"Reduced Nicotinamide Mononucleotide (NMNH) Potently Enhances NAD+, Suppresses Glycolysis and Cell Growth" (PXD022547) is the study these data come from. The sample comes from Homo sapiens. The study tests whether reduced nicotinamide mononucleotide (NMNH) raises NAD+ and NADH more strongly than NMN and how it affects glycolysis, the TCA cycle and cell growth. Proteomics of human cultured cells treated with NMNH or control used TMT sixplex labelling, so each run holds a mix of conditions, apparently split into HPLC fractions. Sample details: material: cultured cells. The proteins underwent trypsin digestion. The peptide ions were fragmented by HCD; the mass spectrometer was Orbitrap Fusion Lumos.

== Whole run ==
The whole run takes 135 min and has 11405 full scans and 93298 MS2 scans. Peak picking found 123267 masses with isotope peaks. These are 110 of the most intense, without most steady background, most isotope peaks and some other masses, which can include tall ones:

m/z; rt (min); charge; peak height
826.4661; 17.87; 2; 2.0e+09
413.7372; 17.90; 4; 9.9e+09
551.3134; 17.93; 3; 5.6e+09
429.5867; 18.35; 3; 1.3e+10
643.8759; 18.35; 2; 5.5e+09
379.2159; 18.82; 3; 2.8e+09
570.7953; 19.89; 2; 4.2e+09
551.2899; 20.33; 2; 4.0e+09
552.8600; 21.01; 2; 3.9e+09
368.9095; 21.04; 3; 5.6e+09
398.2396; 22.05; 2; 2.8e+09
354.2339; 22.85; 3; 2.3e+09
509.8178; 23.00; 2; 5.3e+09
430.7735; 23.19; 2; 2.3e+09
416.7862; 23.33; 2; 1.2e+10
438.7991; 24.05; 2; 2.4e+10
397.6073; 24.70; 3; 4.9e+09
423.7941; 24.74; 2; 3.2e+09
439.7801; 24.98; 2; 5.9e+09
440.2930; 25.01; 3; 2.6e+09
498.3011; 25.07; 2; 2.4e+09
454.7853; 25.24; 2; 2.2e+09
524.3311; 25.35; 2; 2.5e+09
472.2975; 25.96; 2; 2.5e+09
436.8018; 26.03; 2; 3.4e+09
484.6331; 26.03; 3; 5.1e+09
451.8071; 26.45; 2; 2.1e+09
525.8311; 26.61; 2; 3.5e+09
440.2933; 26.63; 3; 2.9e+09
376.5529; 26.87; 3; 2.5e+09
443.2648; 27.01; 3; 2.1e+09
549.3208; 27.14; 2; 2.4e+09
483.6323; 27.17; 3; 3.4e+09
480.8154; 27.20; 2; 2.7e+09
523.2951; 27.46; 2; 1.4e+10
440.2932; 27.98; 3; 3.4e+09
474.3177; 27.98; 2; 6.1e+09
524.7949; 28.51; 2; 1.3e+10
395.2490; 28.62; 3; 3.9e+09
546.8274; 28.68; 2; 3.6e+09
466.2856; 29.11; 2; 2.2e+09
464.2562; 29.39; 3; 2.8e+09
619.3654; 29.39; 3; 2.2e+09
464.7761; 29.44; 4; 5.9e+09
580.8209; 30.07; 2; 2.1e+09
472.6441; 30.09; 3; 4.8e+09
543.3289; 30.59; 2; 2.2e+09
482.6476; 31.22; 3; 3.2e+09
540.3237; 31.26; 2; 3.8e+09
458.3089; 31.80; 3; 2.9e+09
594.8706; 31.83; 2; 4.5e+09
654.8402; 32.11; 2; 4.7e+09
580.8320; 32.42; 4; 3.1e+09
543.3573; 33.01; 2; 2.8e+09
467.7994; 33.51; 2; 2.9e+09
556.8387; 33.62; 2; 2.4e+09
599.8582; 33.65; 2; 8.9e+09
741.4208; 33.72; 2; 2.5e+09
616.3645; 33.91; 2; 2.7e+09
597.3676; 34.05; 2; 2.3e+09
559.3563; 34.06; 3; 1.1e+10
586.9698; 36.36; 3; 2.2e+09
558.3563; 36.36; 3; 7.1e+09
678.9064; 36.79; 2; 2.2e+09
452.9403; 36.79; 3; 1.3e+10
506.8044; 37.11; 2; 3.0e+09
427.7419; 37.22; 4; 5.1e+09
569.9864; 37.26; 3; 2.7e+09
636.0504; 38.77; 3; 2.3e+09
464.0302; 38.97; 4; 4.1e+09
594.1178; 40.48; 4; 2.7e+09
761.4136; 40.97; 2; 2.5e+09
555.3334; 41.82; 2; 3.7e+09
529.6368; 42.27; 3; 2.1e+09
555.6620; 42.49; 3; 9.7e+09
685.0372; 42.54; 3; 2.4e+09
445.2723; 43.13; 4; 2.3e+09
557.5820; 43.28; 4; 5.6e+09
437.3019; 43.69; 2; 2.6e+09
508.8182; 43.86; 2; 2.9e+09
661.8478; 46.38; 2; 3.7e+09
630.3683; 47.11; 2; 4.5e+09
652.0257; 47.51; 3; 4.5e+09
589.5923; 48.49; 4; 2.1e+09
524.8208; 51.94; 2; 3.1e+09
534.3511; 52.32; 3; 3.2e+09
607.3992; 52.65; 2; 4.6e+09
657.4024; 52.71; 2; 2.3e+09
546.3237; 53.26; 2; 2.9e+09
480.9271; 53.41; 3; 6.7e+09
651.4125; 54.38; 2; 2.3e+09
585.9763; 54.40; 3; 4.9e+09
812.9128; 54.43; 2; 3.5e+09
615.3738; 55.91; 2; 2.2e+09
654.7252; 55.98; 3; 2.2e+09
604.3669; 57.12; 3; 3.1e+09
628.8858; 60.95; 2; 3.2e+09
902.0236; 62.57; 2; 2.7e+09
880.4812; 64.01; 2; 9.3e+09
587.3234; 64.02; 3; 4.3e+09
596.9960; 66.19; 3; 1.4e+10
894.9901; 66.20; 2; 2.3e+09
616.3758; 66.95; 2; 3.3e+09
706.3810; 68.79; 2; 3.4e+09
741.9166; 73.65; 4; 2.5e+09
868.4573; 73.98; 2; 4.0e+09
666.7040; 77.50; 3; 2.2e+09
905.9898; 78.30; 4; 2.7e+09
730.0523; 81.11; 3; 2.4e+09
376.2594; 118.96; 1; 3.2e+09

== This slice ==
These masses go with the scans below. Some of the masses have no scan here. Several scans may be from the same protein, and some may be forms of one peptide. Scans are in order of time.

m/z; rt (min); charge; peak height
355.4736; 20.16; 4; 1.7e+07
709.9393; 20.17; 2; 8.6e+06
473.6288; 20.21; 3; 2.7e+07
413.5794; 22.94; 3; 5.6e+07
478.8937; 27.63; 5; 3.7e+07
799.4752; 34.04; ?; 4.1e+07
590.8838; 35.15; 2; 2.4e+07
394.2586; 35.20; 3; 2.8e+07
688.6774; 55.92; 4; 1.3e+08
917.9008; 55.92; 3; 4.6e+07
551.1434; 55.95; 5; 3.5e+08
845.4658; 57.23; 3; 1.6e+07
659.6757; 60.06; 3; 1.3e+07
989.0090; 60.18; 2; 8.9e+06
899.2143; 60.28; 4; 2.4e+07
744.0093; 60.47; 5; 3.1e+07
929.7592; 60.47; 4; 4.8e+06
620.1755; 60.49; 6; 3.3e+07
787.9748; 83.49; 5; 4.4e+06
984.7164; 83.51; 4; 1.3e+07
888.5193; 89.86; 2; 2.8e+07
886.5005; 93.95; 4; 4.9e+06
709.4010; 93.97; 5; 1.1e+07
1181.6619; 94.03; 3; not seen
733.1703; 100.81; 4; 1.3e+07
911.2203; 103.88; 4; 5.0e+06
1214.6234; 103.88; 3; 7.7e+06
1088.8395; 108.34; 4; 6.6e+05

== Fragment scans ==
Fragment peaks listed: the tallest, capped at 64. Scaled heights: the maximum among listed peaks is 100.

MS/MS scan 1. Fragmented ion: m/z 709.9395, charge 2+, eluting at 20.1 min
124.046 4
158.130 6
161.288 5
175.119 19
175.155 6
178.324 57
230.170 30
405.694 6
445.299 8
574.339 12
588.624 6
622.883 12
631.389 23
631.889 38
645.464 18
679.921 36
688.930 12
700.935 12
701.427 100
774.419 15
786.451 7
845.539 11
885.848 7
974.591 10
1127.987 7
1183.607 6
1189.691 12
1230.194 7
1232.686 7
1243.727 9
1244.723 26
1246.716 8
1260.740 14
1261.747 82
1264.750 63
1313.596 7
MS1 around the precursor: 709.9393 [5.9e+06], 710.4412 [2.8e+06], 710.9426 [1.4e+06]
Proposed sequence: SK[TMT6plex]EAEIK[TMT6plex]R
Estimated confidence: 95%
Not ruled out: n/a
From: AP-2 complex subunit alpha-1 (AP2A1, O95782) (or a close relative)
Fragment assignments:
- 175.119: y1
- 230.170: cleaved tag
- 445.299: b2
- 574.339: b3
- 622.883: b7^2
- 645.464: y3
- 700.935: precursor-18^2
- 701.427: precursor-17^2
- 774.419: b5
- 845.539: y5
- 974.591: y6

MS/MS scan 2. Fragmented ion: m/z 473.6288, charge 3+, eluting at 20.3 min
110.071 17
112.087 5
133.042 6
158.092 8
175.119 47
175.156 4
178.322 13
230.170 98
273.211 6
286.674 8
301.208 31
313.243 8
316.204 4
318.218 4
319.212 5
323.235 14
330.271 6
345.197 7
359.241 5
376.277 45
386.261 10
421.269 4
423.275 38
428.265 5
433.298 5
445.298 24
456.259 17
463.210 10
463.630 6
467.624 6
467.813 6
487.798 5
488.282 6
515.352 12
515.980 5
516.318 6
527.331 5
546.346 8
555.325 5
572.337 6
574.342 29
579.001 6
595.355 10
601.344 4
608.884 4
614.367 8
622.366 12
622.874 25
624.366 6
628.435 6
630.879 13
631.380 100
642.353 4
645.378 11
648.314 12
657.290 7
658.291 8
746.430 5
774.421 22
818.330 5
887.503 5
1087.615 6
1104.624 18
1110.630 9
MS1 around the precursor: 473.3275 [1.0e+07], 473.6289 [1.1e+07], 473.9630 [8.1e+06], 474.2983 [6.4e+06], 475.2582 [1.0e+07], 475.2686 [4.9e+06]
The same neutral mass as scan 1, in a different charge state and at about the same time. The peaks in common include that scan's b2, b3, b5 and y1.
Proposed sequence: SK[TMT6plex]EAEIK[TMT6plex]R
Estimated confidence: 99%
Not ruled out: n/a
From: AP-2 complex subunit alpha-1 (AP2A1, O95782) (or a close relative)
Fragment assignments:
- 112.087: R-17 immonium
- 158.092: y1-17
- 175.119: y1
- 230.170: cleaved tag
- 323.235: y3^2
- 423.275: y5^2
- 445.298: b2
- 467.624: precursor-18^3
- 487.798: y6^2
- 515.352: y2-17
- 546.346: a3
- 574.342: b3
- 614.367: b7-17^2
- 628.435: y3-17
- 645.378: b4
- 746.430: a5
- 774.421: b5
- 887.503: b6

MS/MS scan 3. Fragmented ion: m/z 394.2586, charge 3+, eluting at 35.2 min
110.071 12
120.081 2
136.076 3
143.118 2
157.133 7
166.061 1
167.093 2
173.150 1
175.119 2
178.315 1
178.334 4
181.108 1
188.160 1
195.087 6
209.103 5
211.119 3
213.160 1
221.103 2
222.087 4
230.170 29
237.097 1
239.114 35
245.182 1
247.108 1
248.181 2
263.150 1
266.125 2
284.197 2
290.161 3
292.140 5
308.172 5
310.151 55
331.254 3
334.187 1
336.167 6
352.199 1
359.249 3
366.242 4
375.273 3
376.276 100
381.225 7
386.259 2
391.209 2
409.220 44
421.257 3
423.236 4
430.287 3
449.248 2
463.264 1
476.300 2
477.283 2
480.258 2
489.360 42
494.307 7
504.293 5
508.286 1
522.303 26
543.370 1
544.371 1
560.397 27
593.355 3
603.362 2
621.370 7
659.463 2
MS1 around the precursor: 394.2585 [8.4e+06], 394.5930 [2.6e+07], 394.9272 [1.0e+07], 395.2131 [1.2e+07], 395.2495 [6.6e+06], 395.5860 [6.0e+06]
Proposed sequence: THAVLVALK[TMT6plex]
Estimated confidence: 99%
Not ruled out: n/a
From: Proteasome subunit alpha type-1 (PSMA1, P25786)
Fragment assignments:
- 110.071: H immonium
- 181.108: int(HA-28)
- 209.103: int(HA)
- 211.119: a2
- 213.160: int(VL)
- 221.103: b2-18
- 230.170: cleaved tag
- 239.114: b2
- 245.182: y2^2
- 284.197: int(AVL)
- 292.140: b3-18
- 308.172: int(HAV)
- 310.151: b3
- 359.249: y1-17
- 376.276: y1
- 381.225: a4
- 391.209: b4-18
- 409.220: b4
- 421.257: int(HAVL)
- 489.360: y2
- 494.307: a5
- 504.293: b5-18
- 522.303: b5
- 543.370: y3-17
- 560.397: y3
- 603.362: b6-18
- 621.370: b6
- 659.463: y4

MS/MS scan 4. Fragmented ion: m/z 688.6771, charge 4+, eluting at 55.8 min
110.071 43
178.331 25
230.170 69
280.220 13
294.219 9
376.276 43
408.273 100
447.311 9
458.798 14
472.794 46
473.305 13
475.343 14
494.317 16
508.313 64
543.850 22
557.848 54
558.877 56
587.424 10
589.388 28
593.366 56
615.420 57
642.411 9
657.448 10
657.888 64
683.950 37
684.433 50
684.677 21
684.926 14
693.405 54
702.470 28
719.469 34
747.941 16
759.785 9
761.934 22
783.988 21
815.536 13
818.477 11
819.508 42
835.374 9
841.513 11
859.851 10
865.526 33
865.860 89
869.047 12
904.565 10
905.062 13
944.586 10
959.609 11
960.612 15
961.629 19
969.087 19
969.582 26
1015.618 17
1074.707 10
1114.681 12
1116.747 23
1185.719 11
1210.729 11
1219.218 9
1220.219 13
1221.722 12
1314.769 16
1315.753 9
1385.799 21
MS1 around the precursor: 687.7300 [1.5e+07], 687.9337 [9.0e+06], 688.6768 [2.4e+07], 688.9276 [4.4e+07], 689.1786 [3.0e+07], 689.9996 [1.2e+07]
Proposed sequence: [TMT6plex]-K[TMT6plex]LDEAVAEAHLGK[TMT6plex]LNVK[TMT6plex]
Estimated confidence: 99%
Not ruled out: n/a
From: Adenosylhomocysteinase (AHCY, P23526)
Fragment assignments:
- 110.071: H immonium
- 230.170: cleaved tag
- 294.219: b1^2
- 376.276: y1
- 408.273: b3^2
- 472.794: b4^2
- 475.343: y2
- 508.313: b5^2
- 557.848: b6^2
- 558.877: y6^2
- 587.424: b1
- 589.388: y3
- 593.366: b7^2
- 615.420: y7^2
- 642.411: int(GK[TMT6plex]LN)
- 657.888: b8^2
- 683.950: y8^2
- 693.405: b9^2
- 702.470: y4
- 719.469: y9^2
- 759.785: b15^3
- 761.934: b10^2
- 783.988: y10^2
- 815.536: b3
- 818.477: b11^2
- 819.508: y11^2
- 869.047: y12^2
- 904.565: y13^2
- 905.062: y13^2 M+1
- 944.586: b4
- 969.087: y14^2
- 969.582: y14^2 M+1
- 1015.618: b5
- 1114.681: b6
- 1116.747: y6
- 1185.719: b7
- 1314.769: b8
- 1385.799: b9

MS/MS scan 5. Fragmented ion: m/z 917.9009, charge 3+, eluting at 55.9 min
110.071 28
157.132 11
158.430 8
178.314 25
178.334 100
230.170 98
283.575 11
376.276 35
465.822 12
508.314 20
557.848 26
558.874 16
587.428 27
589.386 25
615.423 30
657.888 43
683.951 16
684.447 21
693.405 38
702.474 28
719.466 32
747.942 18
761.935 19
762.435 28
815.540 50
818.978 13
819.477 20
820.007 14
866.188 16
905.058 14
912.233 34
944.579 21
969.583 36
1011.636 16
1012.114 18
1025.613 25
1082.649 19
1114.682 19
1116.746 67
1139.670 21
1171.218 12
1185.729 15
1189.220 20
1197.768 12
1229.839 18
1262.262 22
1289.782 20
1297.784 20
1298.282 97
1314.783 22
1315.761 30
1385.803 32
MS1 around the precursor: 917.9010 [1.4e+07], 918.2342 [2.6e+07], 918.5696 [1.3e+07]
The same neutral mass as scan 4, at another charge and at about the same time. Recurring here: that scan's y1, y3, y4, y6, y6^2, y7^2, y8^2 and y9^2.
Proposed sequence: [TMT6plex]-K[TMT6plex]LDEAVAEAHLGK[TMT6plex]LNVK[TMT6plex]
Estimated confidence: 99%
Not ruled out: n/a
From: Adenosylhomocysteinase (AHCY, P23526)
Fragment assignments:
- 110.071: H immonium
- 230.170: cleaved tag
- 376.276: y1
- 508.314: b5^2
- 557.848: b6^2
- 558.874: y6^2
- 587.428: b1
- 589.386: y3
- 615.423: y7^2
- 657.888: b8^2
- 683.951: y8^2
- 684.447: y8^2 M+1
- 693.405: b9^2
- 702.474: y4
- 719.466: y9^2
- 761.935: b10^2
- 762.435: b10^2 M+1
- 815.540: b3
- 912.233: precursor-17^3
- 944.579: b4
- 1025.613: b13^2
- 1114.682: b6
- 1116.746: y6
- 1185.729: b7
- 1229.839: y7
- 1314.783: b8
- 1385.803: b9

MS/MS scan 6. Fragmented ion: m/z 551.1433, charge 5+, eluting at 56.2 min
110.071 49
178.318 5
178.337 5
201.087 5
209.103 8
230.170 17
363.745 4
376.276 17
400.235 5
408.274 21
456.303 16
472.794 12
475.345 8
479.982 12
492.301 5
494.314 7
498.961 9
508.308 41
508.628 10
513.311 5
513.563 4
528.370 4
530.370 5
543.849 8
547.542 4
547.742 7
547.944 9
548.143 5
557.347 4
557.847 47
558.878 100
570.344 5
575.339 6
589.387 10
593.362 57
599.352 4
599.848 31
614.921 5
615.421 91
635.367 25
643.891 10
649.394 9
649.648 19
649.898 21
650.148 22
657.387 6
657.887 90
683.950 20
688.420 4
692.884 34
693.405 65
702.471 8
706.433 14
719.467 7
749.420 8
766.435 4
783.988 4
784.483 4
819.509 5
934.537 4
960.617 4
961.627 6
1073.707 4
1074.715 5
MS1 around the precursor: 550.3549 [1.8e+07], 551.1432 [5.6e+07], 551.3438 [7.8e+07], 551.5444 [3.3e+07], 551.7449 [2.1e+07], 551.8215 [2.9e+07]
The same neutral mass as scan 5, in a different charge state and at about the same time. Recurring here: scan 5's b9^2, y1, y3, y4, y6^2, y7^2, y8^2 and y9^2.
Proposed sequence: [TMT6plex]-K[TMT6plex]LDEAVAEAHLGK[TMT6plex]LNVK[TMT6plex]
Estimated confidence: 99%
Not ruled out: n/a
From: Adenosylhomocysteinase (AHCY, P23526)
Fragment assignments:
- 110.071: H immonium
- 201.087: int(EA)
- 209.103: int(AH)
- 230.170: cleaved tag
- 376.276: y1
- 408.274: b3^2
- 456.303: y8^3
- 472.794: b4^2
- 475.345: y2
- 479.982: y9^3
- 508.308: b5^2
- 528.370: int(LGK[TMT6plex])
- 530.370: y5^2
- 547.542: precursor-18^5
- 547.742: precursor-17^5
- 547.944: precursor-17^5 M+1
- 548.143: precursor-17^5 M+2
- 557.847: b6^2
- 558.878: y6^2
- 589.387: y3
- 593.362: b7^2
- 615.421: y7^2
- 657.887: b8^2
- 683.950: y8^2
- 693.405: b9^2
- 702.471: y4
- 719.467: y9^2
- 783.988: y10^2
- 784.483: y10^2 M+1
- 819.509: y11^2

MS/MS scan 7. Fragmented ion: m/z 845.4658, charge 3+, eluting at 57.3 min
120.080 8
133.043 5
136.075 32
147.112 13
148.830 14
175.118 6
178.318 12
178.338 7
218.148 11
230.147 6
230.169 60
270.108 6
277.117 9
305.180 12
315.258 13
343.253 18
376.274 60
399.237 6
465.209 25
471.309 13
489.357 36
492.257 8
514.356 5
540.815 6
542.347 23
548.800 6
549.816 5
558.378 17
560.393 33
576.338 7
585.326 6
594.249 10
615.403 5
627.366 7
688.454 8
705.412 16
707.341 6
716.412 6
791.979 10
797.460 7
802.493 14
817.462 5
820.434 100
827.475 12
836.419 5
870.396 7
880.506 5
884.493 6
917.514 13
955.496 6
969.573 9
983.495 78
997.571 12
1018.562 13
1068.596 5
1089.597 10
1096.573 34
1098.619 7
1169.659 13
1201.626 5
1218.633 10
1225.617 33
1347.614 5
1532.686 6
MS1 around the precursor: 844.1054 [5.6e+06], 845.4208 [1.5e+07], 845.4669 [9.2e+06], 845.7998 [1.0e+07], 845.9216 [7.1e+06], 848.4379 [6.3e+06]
Proposed sequence: TVK[TMT6plex]GPDGLTAFEATDNQAIK[TMT6plex]
Estimated confidence: 99%
Not ruled out: n/a
From: Myotrophin (MTPN, P58546)
Fragment assignments:
- 120.080: F immonium
- 230.169: cleaved tag
- 270.108: int(GPD)
- 376.274: y1
- 489.357: y2
- 540.815: b9-18^2
- 549.816: b9^2
- 558.378: b3
- 560.393: y3
- 576.338: b10-18^2
- 585.326: b10^2
- 615.403: b4
- 688.454: y4
- 802.493: y5
- 827.475: b6
- 884.493: b7
- 917.514: y6
- 997.571: b8
- 1018.562: y7
- 1089.597: y8
- 1098.619: b9
- 1169.659: b10
- 1201.626: y9-17
- 1218.633: y9

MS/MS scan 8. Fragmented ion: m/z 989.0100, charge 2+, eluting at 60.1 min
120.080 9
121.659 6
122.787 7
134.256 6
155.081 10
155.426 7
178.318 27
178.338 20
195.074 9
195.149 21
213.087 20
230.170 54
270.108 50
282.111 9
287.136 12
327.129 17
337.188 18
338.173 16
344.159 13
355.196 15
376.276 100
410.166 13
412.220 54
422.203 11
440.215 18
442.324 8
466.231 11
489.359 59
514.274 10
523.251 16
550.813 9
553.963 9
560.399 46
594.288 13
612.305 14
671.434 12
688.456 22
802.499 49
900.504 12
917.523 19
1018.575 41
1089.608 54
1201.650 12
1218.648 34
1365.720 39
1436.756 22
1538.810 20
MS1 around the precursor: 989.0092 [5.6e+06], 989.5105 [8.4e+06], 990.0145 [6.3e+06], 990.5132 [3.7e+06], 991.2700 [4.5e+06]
Against scan 7, this peptide measures about 557.37 Da lighter. The peaks in common include that scan's y2, y3, y4, y5, y6, y7, y8 and y9. Moved by the same mass: scan 7's b6 to 270.108 (b3 here), b7 to 327.129 (b4 here).
Proposed sequence: GPDGLTAFEATDNQAIK[TMT6plex]
Estimated confidence: 99%
Not ruled out: n/a
From: Myotrophin (MTPN, P58546)
Fragment assignments:
- 120.080: F immonium
- 155.081: b2
- 213.087: int(PD)
- 230.170: cleaved tag
- 270.108: b3
- 327.129: b4
- 376.276: y1
- 412.220: a5
- 422.203: b5-18
- 440.215: b5
- 489.359: y2
- 523.251: b6-18
- 560.399: y3
- 594.288: b7-18
- 612.305: b7
- 671.434: y4-17
- 688.456: y4
- 802.499: y5
- 900.504: y6-17
- 917.523: y6
- 1018.575: y7
- 1089.608: y8
- 1218.648: y9
- 1365.720: y10
- 1436.756: y11

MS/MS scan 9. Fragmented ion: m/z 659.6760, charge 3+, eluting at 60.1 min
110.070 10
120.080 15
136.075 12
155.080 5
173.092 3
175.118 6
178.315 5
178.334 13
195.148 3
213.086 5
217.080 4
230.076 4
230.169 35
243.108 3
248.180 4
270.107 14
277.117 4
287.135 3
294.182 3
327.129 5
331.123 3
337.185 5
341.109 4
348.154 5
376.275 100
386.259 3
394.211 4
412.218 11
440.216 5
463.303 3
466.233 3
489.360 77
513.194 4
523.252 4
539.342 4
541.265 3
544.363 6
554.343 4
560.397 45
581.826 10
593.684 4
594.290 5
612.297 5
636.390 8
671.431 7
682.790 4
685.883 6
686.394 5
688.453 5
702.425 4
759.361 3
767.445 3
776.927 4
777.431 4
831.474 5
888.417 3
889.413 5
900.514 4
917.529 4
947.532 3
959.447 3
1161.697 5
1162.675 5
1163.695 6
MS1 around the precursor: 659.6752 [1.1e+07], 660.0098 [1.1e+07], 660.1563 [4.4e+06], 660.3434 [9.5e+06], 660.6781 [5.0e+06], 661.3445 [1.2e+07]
The same neutral mass as scan 8, at another charge and at about the same time. Recurring here: that scan's b4, b5, b7, y1, y2, y3, y4 and y6.
Proposed sequence: GPDGLTAFEATDNQAIK[TMT6plex]
Estimated confidence: 99%
Not ruled out: n/a
From: Myotrophin (MTPN, P58546)
Fragment assignments:
- 120.080: F immonium
- 155.080: b2
- 173.092: int(TA)
- 213.086: int(PD)
- 217.080: int(TD)
- 230.076: int(DN)
- 230.169: cleaved tag
- 243.108: int(NQ)
- 270.107: b3
- 277.117: int(FE)
- 327.129: b4
- 331.123: int(TDN)
- 348.154: int(AFE)
- 376.275: y1
- 412.218: a5
- 440.216: b5
- 489.360: y2
- 523.252: b6-18
- 541.265: b6
- 560.397: y3
- 594.290: b7-18
- 612.297: b7
- 671.431: y4-17
- 688.453: y4
- 759.361: b8
- 888.417: b9
- 900.514: y6-17
- 917.529: y6
- 959.447: b10

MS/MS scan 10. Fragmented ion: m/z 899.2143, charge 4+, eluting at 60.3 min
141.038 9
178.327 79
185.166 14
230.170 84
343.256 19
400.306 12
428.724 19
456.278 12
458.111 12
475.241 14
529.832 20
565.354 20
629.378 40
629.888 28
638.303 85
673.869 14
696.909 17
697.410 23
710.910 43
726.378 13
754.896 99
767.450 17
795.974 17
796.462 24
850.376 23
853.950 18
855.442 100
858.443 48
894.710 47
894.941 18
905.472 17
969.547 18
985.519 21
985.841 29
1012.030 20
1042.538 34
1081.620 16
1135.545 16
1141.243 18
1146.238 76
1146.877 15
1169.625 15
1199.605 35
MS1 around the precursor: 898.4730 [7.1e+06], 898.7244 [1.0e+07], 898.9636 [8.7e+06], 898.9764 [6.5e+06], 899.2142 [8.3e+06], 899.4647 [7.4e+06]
Proposed sequence: [TMT6plex]-LTEK[TMT6plex]QAQYLGMSC[Carbamidomethyl]DGPFK[TMT6plex]PDHYRY as its M+2 isotope
Estimated confidence: 90%
Not ruled out: n/a
From: Adenosylhomocysteinase (AHCY, P23526)
Fragment assignments:
- 230.170: cleaved tag
- 343.256: b1
- 529.832: b5^2
- 565.354: b6^2
- 629.378: b7^2
- 638.303: y4
- 710.910: b8^2
- 726.378: y9^2
- 754.896: y10^2
- 767.450: b9^2
- 795.974: b10^2
- 850.376: y6
- 985.519: b20^3
- 1042.538: b14^2

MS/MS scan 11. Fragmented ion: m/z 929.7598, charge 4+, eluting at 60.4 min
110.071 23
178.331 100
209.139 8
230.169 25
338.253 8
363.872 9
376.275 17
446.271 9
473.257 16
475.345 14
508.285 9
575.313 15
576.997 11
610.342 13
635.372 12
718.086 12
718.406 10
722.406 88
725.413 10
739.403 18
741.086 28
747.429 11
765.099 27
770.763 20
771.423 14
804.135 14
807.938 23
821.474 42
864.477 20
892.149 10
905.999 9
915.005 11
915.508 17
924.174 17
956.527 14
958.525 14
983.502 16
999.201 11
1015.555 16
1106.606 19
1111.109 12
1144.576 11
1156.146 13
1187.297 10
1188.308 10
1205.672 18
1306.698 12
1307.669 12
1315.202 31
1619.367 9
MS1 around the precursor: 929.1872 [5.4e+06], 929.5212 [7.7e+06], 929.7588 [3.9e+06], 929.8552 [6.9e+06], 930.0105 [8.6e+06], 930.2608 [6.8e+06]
Proposed sequence: [TMT6plex]-GADINAPDK[TMT6plex]HHITPLLSAVYEGHVSC[Carbamidomethyl]VK[TMT6plex]
Estimated confidence: 99%
Not ruled out: n/a
From: Myotrophin (MTPN, P58546)
Fragment assignments:
- 110.071: H immonium
- 230.169: cleaved tag
- 376.275: y1
- 473.257: b3
- 475.345: y2
- 508.285: y7^2
- 610.342: b13^3
- 635.372: y3
- 718.086: b16^3
- 722.406: y4
- 739.403: b10^2
- 770.763: b18^3
- 771.423: b6
- 807.938: b11^2
- 821.474: y5
- 864.477: b12^2
- 905.999: b13-18^2
- 915.005: b13^2
- 915.508: b13^2 M+1
- 958.525: y6
- 983.502: b8
- 1015.555: y7
- 1111.109: b17-18^2
- 1144.576: y8
- 1307.669: y9

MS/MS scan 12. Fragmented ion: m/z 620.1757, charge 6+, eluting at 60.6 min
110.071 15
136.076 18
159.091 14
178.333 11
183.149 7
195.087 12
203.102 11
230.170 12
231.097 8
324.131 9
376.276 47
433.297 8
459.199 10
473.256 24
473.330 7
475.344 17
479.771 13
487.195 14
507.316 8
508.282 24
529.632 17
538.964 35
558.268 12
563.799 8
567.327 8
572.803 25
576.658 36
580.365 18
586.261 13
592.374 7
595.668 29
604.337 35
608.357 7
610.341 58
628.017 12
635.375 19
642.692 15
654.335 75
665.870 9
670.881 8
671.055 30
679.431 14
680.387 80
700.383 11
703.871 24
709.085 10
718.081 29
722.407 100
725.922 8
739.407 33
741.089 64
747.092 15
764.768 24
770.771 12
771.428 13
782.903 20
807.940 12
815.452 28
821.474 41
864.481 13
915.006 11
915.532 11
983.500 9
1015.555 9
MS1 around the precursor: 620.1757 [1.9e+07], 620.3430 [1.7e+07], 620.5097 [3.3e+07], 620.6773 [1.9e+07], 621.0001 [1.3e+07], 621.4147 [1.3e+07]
Same neutral mass as scan 11, at another charge and at about the same time. Recurring here: scan 11's b18^3, y1, y2, y3, y4, y5, y7 and y7^2.
Proposed sequence: [TMT6plex]-GADINAPDK[TMT6plex]HHITPLLSAVYEGHVSC[Carbamidomethyl]VK[TMT6plex]
Estimated confidence: 99%
Not ruled out: n/a
From: Myotrophin (MTPN, P58546)
Fragment assignments:
- 110.071: H immonium
- 136.076: Y immonium
- 195.087: int(GH)
- 230.170: cleaved tag
- 324.131: int(EGH)
- 376.276: y1
- 473.256: b3
- 475.344: y2
- 479.771: y6^2
- 487.195: int(YEGH)
- 508.282: y7^2
- 538.964: b11^3
- 563.799: y8-18^2
- 572.803: y8^2
- 576.658: b12^3
- 610.341: b13^3
- 635.375: y3
- 642.692: b14^3
- 654.335: y9^2
- 670.881: b9^2
- 680.387: b15^3
- 700.383: b5
- 703.871: y10^2
- 718.081: b16^3
- 722.407: y4
- 739.407: b10^2
- 747.092: b17^3
- 770.771: b18^3
- 771.428: b6
- 782.903: y12^2
- 807.940: b11^2
- 821.474: y5
- 864.481: b12^2
- 915.006: b13^2
- 983.500: b8
- 1015.555: y7

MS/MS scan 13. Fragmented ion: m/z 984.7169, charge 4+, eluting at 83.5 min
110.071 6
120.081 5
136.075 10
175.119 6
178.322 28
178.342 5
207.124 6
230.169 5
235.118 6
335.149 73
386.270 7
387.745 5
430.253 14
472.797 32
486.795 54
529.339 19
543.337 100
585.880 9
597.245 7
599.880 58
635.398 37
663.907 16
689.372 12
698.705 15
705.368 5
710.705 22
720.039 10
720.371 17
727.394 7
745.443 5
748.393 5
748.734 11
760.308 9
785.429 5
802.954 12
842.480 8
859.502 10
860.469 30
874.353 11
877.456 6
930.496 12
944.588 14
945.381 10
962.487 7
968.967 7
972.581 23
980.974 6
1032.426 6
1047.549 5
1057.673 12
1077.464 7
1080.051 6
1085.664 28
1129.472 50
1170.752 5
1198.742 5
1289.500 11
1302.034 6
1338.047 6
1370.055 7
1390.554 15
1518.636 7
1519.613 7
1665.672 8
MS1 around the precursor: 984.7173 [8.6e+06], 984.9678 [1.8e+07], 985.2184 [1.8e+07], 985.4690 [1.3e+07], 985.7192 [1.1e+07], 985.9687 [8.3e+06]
Proposed sequence: [TMT6plex]-RPYGVGLLIAGYDDM[Oxidation]GPHIFQTC[Carbamidomethyl]PSANYFDC[Carbamidomethyl]R
Estimated confidence: 99%
Not ruled out: n/a
From: Proteasome subunit alpha type-1 (PSMA1, P25786)
Fragment assignments:
- 110.071: H immonium
- 120.081: F immonium
- 136.075: Y immonium
- 175.119: y1
- 207.124: int(PH-28)
- 230.169: cleaved tag
- 235.118: int(PH)
- 335.149: y2
- 386.270: b1
- 430.253: b6^2
- 486.795: b7^2
- 543.337: b8^2
- 597.245: y4
- 599.880: b9^2
- 635.398: b10^2
- 663.907: b11^2
- 720.039: b18^3
- 720.371: b18^3 M+1
- 745.443: b12^2
- 760.308: y5
- 802.954: b13^2
- 842.480: b6-17
- 859.502: b6
- 860.469: b14^2
- 874.353: y6
- 944.588: a7
- 945.381: y7
- 962.487: b16^2
- 972.581: b7
- 1032.426: y8
- 1057.673: a8
- 1085.664: b8
- 1129.472: y9
- 1170.752: a9
- 1198.742: b9
- 1289.500: y10
- 1390.554: y11
- 1665.672: y13

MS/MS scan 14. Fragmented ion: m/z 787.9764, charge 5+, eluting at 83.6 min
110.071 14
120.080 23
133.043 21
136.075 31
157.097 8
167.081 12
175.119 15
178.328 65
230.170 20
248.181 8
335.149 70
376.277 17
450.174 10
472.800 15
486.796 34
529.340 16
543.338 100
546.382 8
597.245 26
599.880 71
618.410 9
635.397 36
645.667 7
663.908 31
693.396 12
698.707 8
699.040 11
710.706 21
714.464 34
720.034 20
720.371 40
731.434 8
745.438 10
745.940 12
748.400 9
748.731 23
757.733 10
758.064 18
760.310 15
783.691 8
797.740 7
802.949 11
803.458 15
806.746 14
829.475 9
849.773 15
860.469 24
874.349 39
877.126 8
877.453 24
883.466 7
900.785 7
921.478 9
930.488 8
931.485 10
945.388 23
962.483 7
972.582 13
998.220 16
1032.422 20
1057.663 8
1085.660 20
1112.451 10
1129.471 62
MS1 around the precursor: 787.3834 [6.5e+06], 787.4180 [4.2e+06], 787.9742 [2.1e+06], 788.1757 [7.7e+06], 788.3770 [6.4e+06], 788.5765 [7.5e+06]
Same neutral mass as scan 13, at another charge and at about the same time. The peaks in common include scan 13's y1, y2, y4, y5, y6, y7, y8 and y9.
Proposed sequence: [TMT6plex]-RPYGVGLLIAGYDDM[Oxidation]GPHIFQTC[Carbamidomethyl]PSANYFDC[Carbamidomethyl]R
Estimated confidence: 99%
Not ruled out: n/a
From: Proteasome subunit alpha type-1 (PSMA1, P25786)
Fragment assignments:
- 110.071: H immonium
- 120.080: F immonium
- 133.043: C(cam) immonium
- 136.075: Y immonium
- 157.097: int(GV)
- 175.119: y1
- 230.170: cleaved tag
- 335.149: y2
- 450.174: y3
- 486.796: b7^2
- 543.338: b8^2
- 597.245: y4
- 599.880: b9^2
- 635.397: b10^2
- 663.908: b11^2
- 720.034: b18^3
- 720.371: b18^3 M+1
- 745.438: b12^2
- 745.940: b12^2 M+1
- 757.733: b19^3
- 758.064: b19^3 M+1
- 760.310: y5
- 802.949: b13^2
- 803.458: b13^2 M+1
- 806.746: b20^3
- 860.469: b14^2
- 874.349: y6
- 945.388: y7
- 962.483: b16^2
- 972.582: b7
- 1032.422: y8
- 1085.660: b8
- 1112.451: y9-17
- 1129.471: y9

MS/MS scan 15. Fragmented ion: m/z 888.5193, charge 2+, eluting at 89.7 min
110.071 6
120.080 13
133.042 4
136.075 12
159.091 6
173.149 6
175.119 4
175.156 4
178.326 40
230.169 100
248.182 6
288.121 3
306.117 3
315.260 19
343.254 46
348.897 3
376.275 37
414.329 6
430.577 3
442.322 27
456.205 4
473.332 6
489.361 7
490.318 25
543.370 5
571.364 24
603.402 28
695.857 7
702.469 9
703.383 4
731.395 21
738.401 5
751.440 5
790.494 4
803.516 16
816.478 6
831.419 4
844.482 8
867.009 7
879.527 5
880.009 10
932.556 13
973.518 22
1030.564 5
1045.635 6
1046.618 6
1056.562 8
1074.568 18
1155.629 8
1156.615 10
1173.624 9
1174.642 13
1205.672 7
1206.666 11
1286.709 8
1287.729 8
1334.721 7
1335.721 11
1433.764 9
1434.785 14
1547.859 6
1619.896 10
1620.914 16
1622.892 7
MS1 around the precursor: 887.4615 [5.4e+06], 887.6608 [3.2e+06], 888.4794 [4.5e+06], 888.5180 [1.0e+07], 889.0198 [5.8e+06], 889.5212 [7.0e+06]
Proposed sequence: [TMT6plex]-LVEC[Carbamidomethyl]LETVLNK[TMT6plex]
Estimated confidence: 99%
Not ruled out: n/a
From: AP-2 complex subunit alpha-1 (AP2A1, O95782)
Fragment assignments:
- 133.042: C(cam) immonium
- 230.169: cleaved tag
- 315.260: a1
- 343.254: b1
- 376.275: y1
- 414.329: a2
- 442.322: b2
- 490.318: y2
- 543.370: a3
- 571.364: b3
- 603.402: y3
- 702.469: y4
- 731.395: b4
- 803.516: y5
- 816.478: a5
- 844.482: b5
- 880.009: precursor-17^2
- 932.556: y6
- 973.518: b6
- 1045.635: y7
- 1056.562: b7-18
- 1074.568: b7
- 1155.629: b8-18
- 1205.672: y8
- 1286.709: b9
- 1334.721: y9
- 1335.721: y9 M+1

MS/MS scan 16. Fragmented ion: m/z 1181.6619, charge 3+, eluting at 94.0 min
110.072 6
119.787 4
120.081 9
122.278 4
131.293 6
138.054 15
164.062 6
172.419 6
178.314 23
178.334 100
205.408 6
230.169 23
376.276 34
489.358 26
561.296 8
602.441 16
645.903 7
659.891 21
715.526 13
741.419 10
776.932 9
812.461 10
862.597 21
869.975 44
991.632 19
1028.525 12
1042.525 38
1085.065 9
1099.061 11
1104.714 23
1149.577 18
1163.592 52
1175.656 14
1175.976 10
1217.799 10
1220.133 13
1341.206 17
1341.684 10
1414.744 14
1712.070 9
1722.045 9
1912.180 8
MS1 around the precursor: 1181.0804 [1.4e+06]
Proposed sequence: TLEGGRK[TMT6plex]PLHYAADC[Carbamidomethyl]GQLEILEFLLLK[TMT6plex]
Estimated confidence: 99%
Not ruled out: n/a
From: Myotrophin (MTPN, P58546)
Fragment assignments:
- 110.072: H immonium
- 120.081: F immonium
- 230.169: cleaved tag
- 376.276: y1
- 489.358: y2
- 602.441: y3
- 659.891: b10^2
- 715.526: y4
- 741.419: b11^2
- 776.932: b12^2
- 812.461: b13^2
- 862.597: y5
- 869.975: b14^2
- 991.632: y6
- 1042.525: b17^2
- 1099.061: b18^2
- 1104.714: y7
- 1163.592: b19^2
- 1175.656: precursor-18^3
- 1175.976: precursor-17^3
- 1217.799: y8
- 1220.133: b20^2
- 1341.206: b22^2
- 1414.744: b23^2

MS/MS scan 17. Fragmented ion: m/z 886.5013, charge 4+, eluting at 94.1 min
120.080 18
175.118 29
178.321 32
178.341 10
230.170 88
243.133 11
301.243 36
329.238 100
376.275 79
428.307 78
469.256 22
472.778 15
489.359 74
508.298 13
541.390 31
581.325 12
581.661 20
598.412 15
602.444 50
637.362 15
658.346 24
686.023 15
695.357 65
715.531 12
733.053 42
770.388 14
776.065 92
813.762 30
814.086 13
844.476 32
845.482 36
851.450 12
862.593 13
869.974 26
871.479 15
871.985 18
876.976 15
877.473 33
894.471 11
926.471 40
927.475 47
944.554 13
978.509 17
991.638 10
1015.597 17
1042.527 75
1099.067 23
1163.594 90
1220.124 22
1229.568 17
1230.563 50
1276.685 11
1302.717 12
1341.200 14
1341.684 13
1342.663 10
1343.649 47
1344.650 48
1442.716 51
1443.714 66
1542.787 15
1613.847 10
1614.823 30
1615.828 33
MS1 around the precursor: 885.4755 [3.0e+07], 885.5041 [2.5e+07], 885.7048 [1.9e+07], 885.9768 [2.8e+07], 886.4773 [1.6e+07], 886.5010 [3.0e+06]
The same neutral mass as scan 16, at another charge and at about the same time. Shared peaks include scan 16's b20^2, b22^2, y1, y2, y3, y4, y5 and y6.
Proposed sequence: TLEGGRK[TMT6plex]PLHYAADC[Carbamidomethyl]GQLEILEFLLLK[TMT6plex]
Estimated confidence: 90%
Not ruled out: n/a
From: Myotrophin (MTPN, P58546)
Fragment assignments:
- 120.080: F immonium
- 230.170: cleaved tag
- 376.275: y1
- 489.359: y2
- 602.444: y3
- 695.357: b17^3
- 715.531: y4
- 733.053: b18^3
- 776.065: b19^3
- 813.762: b20^3
- 851.450: b21^3
- 862.593: y5
- 869.974: b14^2
- 894.471: b22^3
- 978.509: b16^2
- 991.638: y6
- 1042.527: b17^2
- 1099.067: b18^2
- 1163.594: b19^2
- 1220.124: b20^2
- 1276.685: b21^2
- 1341.200: b22^2

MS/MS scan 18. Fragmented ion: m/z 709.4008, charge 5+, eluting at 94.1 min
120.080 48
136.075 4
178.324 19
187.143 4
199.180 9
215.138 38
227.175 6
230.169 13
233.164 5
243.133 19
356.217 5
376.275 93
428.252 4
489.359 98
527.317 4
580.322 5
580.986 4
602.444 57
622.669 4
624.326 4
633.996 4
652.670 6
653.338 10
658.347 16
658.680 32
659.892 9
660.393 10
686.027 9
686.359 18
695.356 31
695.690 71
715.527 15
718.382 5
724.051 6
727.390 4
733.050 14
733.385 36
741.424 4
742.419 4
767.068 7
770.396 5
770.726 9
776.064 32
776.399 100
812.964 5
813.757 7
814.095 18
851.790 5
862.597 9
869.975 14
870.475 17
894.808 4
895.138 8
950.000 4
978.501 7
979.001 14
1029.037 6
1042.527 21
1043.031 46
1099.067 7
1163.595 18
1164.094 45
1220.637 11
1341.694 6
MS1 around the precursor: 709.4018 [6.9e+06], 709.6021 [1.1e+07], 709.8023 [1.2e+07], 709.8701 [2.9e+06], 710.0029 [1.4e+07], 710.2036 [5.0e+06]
The same neutral mass as scan 16, in a different charge state and at about the same time. The peaks in common include that scan's b17^2, b18^2, b19^2, y1, y2, y3, y4 and y5.
Proposed sequence: TLEGGRK[TMT6plex]PLHYAADC[Carbamidomethyl]GQLEILEFLLLK[TMT6plex]
Estimated confidence: 99%
Not ruled out: n/a
From: Myotrophin (MTPN, P58546)
Fragment assignments:
- 120.080: F immonium
- 136.075: Y immonium
- 187.143: a2
- 199.180: int(IL-28)
- 215.138: b2
- 227.175: int(IL)
- 230.169: cleaved tag
- 243.133: int(LE)
- 356.217: int(LEI)
- 376.275: y1
- 489.359: y2
- 580.322: b14^3
- 602.444: y3
- 652.670: b16^3
- 653.338: int(PLHYAA)
- 659.892: b10^2
- 660.393: b10^2 M+1
- 695.356: b17^3
- 695.690: b17^3 M+1
- 715.527: y4
- 733.050: b18^3
- 741.424: b11^2
- 776.064: b19^3
- 813.757: b20^3
- 814.095: b20^3 M+1
- 862.597: y5
- 869.975: b14^2
- 870.475: b14^2 M+1
- 978.501: b16^2
- 979.001: b16^2 M+1
- 1042.527: b17^2
- 1043.031: b17^2 M+1
- 1099.067: b18^2
- 1163.595: b19^2
- 1164.094: b19^2 M+1

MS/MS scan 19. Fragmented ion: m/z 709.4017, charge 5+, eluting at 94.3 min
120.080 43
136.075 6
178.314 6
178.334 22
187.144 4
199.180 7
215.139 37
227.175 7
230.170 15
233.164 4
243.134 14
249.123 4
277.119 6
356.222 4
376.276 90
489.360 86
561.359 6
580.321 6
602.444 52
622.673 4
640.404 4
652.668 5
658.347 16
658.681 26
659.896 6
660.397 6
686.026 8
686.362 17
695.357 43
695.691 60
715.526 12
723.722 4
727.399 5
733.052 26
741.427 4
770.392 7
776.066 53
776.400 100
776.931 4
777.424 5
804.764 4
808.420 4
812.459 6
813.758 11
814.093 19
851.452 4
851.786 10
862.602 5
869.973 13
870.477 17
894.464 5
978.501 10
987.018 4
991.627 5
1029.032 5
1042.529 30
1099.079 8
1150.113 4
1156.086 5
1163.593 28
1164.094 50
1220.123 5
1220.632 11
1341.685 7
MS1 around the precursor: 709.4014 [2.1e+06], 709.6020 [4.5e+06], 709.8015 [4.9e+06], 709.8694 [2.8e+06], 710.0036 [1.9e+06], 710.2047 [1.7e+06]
The same neutral mass as scan 17, in a different charge state and at about the same time. Recurring here: that scan's b21^3, b22^3, y1, y2, y3, y4, y5 and y6.
Proposed sequence: TLEGGRK[TMT6plex]PLHYAADC[Carbamidomethyl]GQLEILEFLLLK[TMT6plex]
Estimated confidence: 99%
Not ruled out: n/a
From: Myotrophin (MTPN, P58546)
Fragment assignments:
- 120.080: F immonium
- 136.075: Y immonium
- 187.144: a2
- 199.180: int(IL-28)
- 215.139: b2
- 227.175: int(IL)
- 230.170: cleaved tag
- 243.134: int(LE)
- 249.123: int(EF-28)
- 277.119: int(EF)
- 376.276: y1
- 489.360: y2
- 580.321: b14^3
- 602.444: y3
- 652.668: b16^3
- 659.896: b10^2
- 660.397: b10^2 M+1
- 695.357: b17^3
- 695.691: b17^3 M+1
- 715.526: y4
- 733.052: b18^3
- 741.427: b11^2
- 776.066: b19^3
- 776.400: b19^3 M+1
- 776.931: b12^2
- 812.459: b13^2
- 813.758: b20^3
- 814.093: b20^3 M+1
- 851.452: b21^3
- 851.786: b21^3 M+1
- 862.602: y5
- 869.973: b14^2
- 870.477: b14^2 M+1
- 894.464: b22^3
- 978.501: b16^2
- 991.627: y6
- 1042.529: b17^2
- 1099.079: b18^2
- 1163.593: b19^2
- 1164.094: b19^2 M+1
- 1220.123: b20^2
- 1220.632: b20^2 M+1

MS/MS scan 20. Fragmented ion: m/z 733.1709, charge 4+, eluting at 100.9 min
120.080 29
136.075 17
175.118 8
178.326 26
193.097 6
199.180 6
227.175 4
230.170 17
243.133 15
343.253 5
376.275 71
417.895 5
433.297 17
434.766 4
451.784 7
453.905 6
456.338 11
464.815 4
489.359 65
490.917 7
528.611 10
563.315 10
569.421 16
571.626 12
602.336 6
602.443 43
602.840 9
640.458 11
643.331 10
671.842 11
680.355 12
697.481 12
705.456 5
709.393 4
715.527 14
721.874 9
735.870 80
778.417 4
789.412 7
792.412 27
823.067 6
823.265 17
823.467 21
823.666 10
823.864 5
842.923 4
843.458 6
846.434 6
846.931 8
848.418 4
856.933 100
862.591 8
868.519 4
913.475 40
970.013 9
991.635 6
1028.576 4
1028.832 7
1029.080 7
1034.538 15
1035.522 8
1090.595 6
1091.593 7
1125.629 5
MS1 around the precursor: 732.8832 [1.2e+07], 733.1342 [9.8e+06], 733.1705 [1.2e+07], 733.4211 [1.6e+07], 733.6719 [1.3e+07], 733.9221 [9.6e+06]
Compared with scan 16, the neutral mass is about 613.31 Da lighter. Shared peaks include that scan's y1, y2, y3, y4, y5 and y6. Moved by the same mass, divided by the ion's charge: that scan's b11^2 to 434.766 (b5^2 here), b14^2 to 563.315 (b8^2 here), b17^2 to 735.870 (b11^2 here), b18^2 to 792.412 (b12^2 here), b19^2 to 856.933 (b13^2 here).
Proposed sequence: K[TMT6plex]PLHYAADC[Carbamidomethyl]GQLEILEFLLLK[TMT6plex]
Estimated confidence: 70%
Not ruled out: [TMT6plex]-KPLHYAADC[Carbamidomethyl]GQLEILEFLLLK[TMT6plex] (confidence 30%)
From: Myotrophin (MTPN, P58546)
Fragment assignments, taking the likeliest candidate:
- 120.080: F immonium
- 136.075: Y immonium
- 199.180: int(IL-28)
- 227.175: int(IL)
- 230.170: cleaved tag
- 243.133: int(LE)
- 376.275: y1
- 434.766: b5^2
- 489.359: y2
- 490.917: b11^3
- 528.611: b12^3
- 563.315: b8^2
- 571.626: b13^3
- 602.443: y3
- 643.331: b9^2
- 671.842: b10^2
- 705.456: b4
- 715.527: y4
- 735.870: b11^2
- 792.412: b12^2
- 848.418: b13-17^2
- 856.933: b13^2
- 862.591: y5
- 868.519: b5
- 913.475: b14^2
- 970.013: b15^2
- 991.635: y6
- 1034.538: b16^2
- 1125.629: b8

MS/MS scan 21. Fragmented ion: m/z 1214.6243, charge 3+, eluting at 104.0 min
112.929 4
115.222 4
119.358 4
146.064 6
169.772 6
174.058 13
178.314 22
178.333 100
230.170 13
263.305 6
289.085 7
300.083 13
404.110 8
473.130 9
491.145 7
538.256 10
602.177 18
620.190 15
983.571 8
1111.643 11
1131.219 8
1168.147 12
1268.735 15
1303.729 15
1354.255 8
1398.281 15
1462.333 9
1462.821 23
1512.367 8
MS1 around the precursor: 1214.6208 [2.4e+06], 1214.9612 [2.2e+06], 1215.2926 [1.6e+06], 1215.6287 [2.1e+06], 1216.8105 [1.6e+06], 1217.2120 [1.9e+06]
Proposed sequence: [Acetyl]-MDDSEVESTASILASVK[TMT6plex]EQEAQFEK[TMT6plex]LTR
Estimated confidence: 90%
Not ruled out: n/a
From: Catenin delta-1 (CTNND1, O60716)
Fragment assignments:
- 146.064: a1
- 174.058: b1
- 230.170: cleaved tag
- 289.085: b2
- 404.110: b3
- 473.130: b4-18
- 491.145: b4
- 602.177: b5-18
- 620.190: b5
- 1111.643: y15^2
- 1303.729: y19^2
- 1354.255: y20^2
- 1462.333: y22^2

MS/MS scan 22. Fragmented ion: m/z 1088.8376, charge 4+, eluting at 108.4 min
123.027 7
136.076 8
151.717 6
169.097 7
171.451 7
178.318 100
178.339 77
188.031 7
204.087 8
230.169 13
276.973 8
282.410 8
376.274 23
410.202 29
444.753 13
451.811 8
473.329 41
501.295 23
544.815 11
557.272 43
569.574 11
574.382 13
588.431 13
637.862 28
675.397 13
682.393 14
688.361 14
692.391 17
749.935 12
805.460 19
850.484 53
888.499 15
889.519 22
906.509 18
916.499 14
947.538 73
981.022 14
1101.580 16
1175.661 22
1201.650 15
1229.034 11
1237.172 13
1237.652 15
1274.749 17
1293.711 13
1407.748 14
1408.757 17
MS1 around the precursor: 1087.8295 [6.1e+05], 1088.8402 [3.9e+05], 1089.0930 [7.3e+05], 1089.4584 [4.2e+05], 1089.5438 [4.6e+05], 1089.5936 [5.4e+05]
Proposed sequence: [TMT6plex]-AVEYLTLSSVASTDVLATVLEEMPPFPERESSILAK[TMT6plex] as its M+1 isotope
Estimated confidence: 90%
Not ruled out: n/a
From: AP-2 complex subunit alpha-1 (AP2A1, O95782)
Fragment assignments:
- 136.076: Y immonium
- 230.169: cleaved tag
- 376.274: y1
- 692.391: b4
- 805.460: b5
- 850.484: y13^2
- 888.499: b6-18
- 906.509: b6
- 1101.580: y17^2
- 1175.661: b9-18
- 1201.650: y19^2
- 1237.172: y20^2
- 1293.711: y21^2

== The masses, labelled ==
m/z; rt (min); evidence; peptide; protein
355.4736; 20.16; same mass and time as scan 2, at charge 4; SK[TMT6plex]EAEIK[TMT6plex]R; AP2A1 (or a close relative)
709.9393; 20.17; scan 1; SK[TMT6plex]EAEIK[TMT6plex]R; AP2A1 (or a close relative)
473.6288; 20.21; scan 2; SK[TMT6plex]EAEIK[TMT6plex]R; AP2A1 (or a close relative)
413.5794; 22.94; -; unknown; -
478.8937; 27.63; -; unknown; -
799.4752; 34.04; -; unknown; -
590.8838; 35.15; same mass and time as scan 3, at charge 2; THAVLVALK[TMT6plex]; PSMA1
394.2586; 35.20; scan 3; THAVLVALK[TMT6plex]; PSMA1
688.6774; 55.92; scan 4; [TMT6plex]-K[TMT6plex]LDEAVAEAHLGK[TMT6plex]LNVK[TMT6plex]; AHCY
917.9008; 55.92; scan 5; [TMT6plex]-K[TMT6plex]LDEAVAEAHLGK[TMT6plex]LNVK[TMT6plex]; AHCY
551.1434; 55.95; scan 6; [TMT6plex]-K[TMT6plex]LDEAVAEAHLGK[TMT6plex]LNVK[TMT6plex]; AHCY
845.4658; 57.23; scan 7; TVK[TMT6plex]GPDGLTAFEATDNQAIK[TMT6plex]; MTPN
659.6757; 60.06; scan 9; GPDGLTAFEATDNQAIK[TMT6plex]; MTPN
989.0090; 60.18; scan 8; GPDGLTAFEATDNQAIK[TMT6plex]; MTPN
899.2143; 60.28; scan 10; [TMT6plex]-LTEK[TMT6plex]QAQYLGMSC[Carbamidomethyl]DGPFK[TMT6plex]PDHYRY as its M+2 isotope; AHCY
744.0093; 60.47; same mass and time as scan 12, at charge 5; [TMT6plex]-GADINAPDK[TMT6plex]HHITPLLSAVYEGHVSC[Carbamidomethyl]VK[TMT6plex]; MTPN
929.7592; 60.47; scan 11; [TMT6plex]-GADINAPDK[TMT6plex]HHITPLLSAVYEGHVSC[Carbamidomethyl]VK[TMT6plex]; MTPN
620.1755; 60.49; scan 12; [TMT6plex]-GADINAPDK[TMT6plex]HHITPLLSAVYEGHVSC[Carbamidomethyl]VK[TMT6plex]; MTPN
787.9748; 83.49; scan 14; [TMT6plex]-RPYGVGLLIAGYDDM[Oxidation]GPHIFQTC[Carbamidomethyl]PSANYFDC[Carbamidomethyl]R; PSMA1
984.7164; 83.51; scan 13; [TMT6plex]-RPYGVGLLIAGYDDM[Oxidation]GPHIFQTC[Carbamidomethyl]PSANYFDC[Carbamidomethyl]R; PSMA1
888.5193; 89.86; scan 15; [TMT6plex]-LVEC[Carbamidomethyl]LETVLNK[TMT6plex]; AP2A1
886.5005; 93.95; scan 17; TLEGGRK[TMT6plex]PLHYAADC[Carbamidomethyl]GQLEILEFLLLK[TMT6plex]; MTPN
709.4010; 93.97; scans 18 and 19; TLEGGRK[TMT6plex]PLHYAADC[Carbamidomethyl]GQLEILEFLLLK[TMT6plex]; MTPN
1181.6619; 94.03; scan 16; TLEGGRK[TMT6plex]PLHYAADC[Carbamidomethyl]GQLEILEFLLLK[TMT6plex]; MTPN
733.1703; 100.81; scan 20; K[TMT6plex]PLHYAADC[Carbamidomethyl]GQLEILEFLLLK[TMT6plex] (site uncertain); MTPN
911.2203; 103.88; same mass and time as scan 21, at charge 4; [Acetyl]-MDDSEVESTASILASVK[TMT6plex]EQEAQFEK[TMT6plex]LTR; CTNND1
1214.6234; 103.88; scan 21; [Acetyl]-MDDSEVESTASILASVK[TMT6plex]EQEAQFEK[TMT6plex]LTR; CTNND1
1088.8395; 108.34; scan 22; [TMT6plex]-AVEYLTLSSVASTDVLATVLEEMPPFPERESSILAK[TMT6plex] as its M+1 isotope; AP2A1

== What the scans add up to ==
- Scans 1, 2, 15 and 22: 3 peptides of AP-2 complex subunit alpha-1 (AP2A1, O95782). These scans cover residues 25-32, 280-290 and 580-615 of its 977 residues. 1 of the peptides could also come from a close relative.
- Scans 3, 13 and 14: 2 peptides of Proteasome subunit alpha type-1 (PSMA1, P25786). These scans cover residues 42-50 and 126-157 of its 263 residues.
- Scans 4, 5, 6 and 10: 2 peptides of Adenosylhomocysteinase (AHCY, P23526). These scans cover residues 389-405 and 409-432 of its 432 residues.
- Scans 7, 8, 9, 11, 12, 16, 17, 18, 19 and 20: 5 peptides of Myotrophin (MTPN, P58546). These scans cover residues 31-85 and 95-114 of its 118 residues.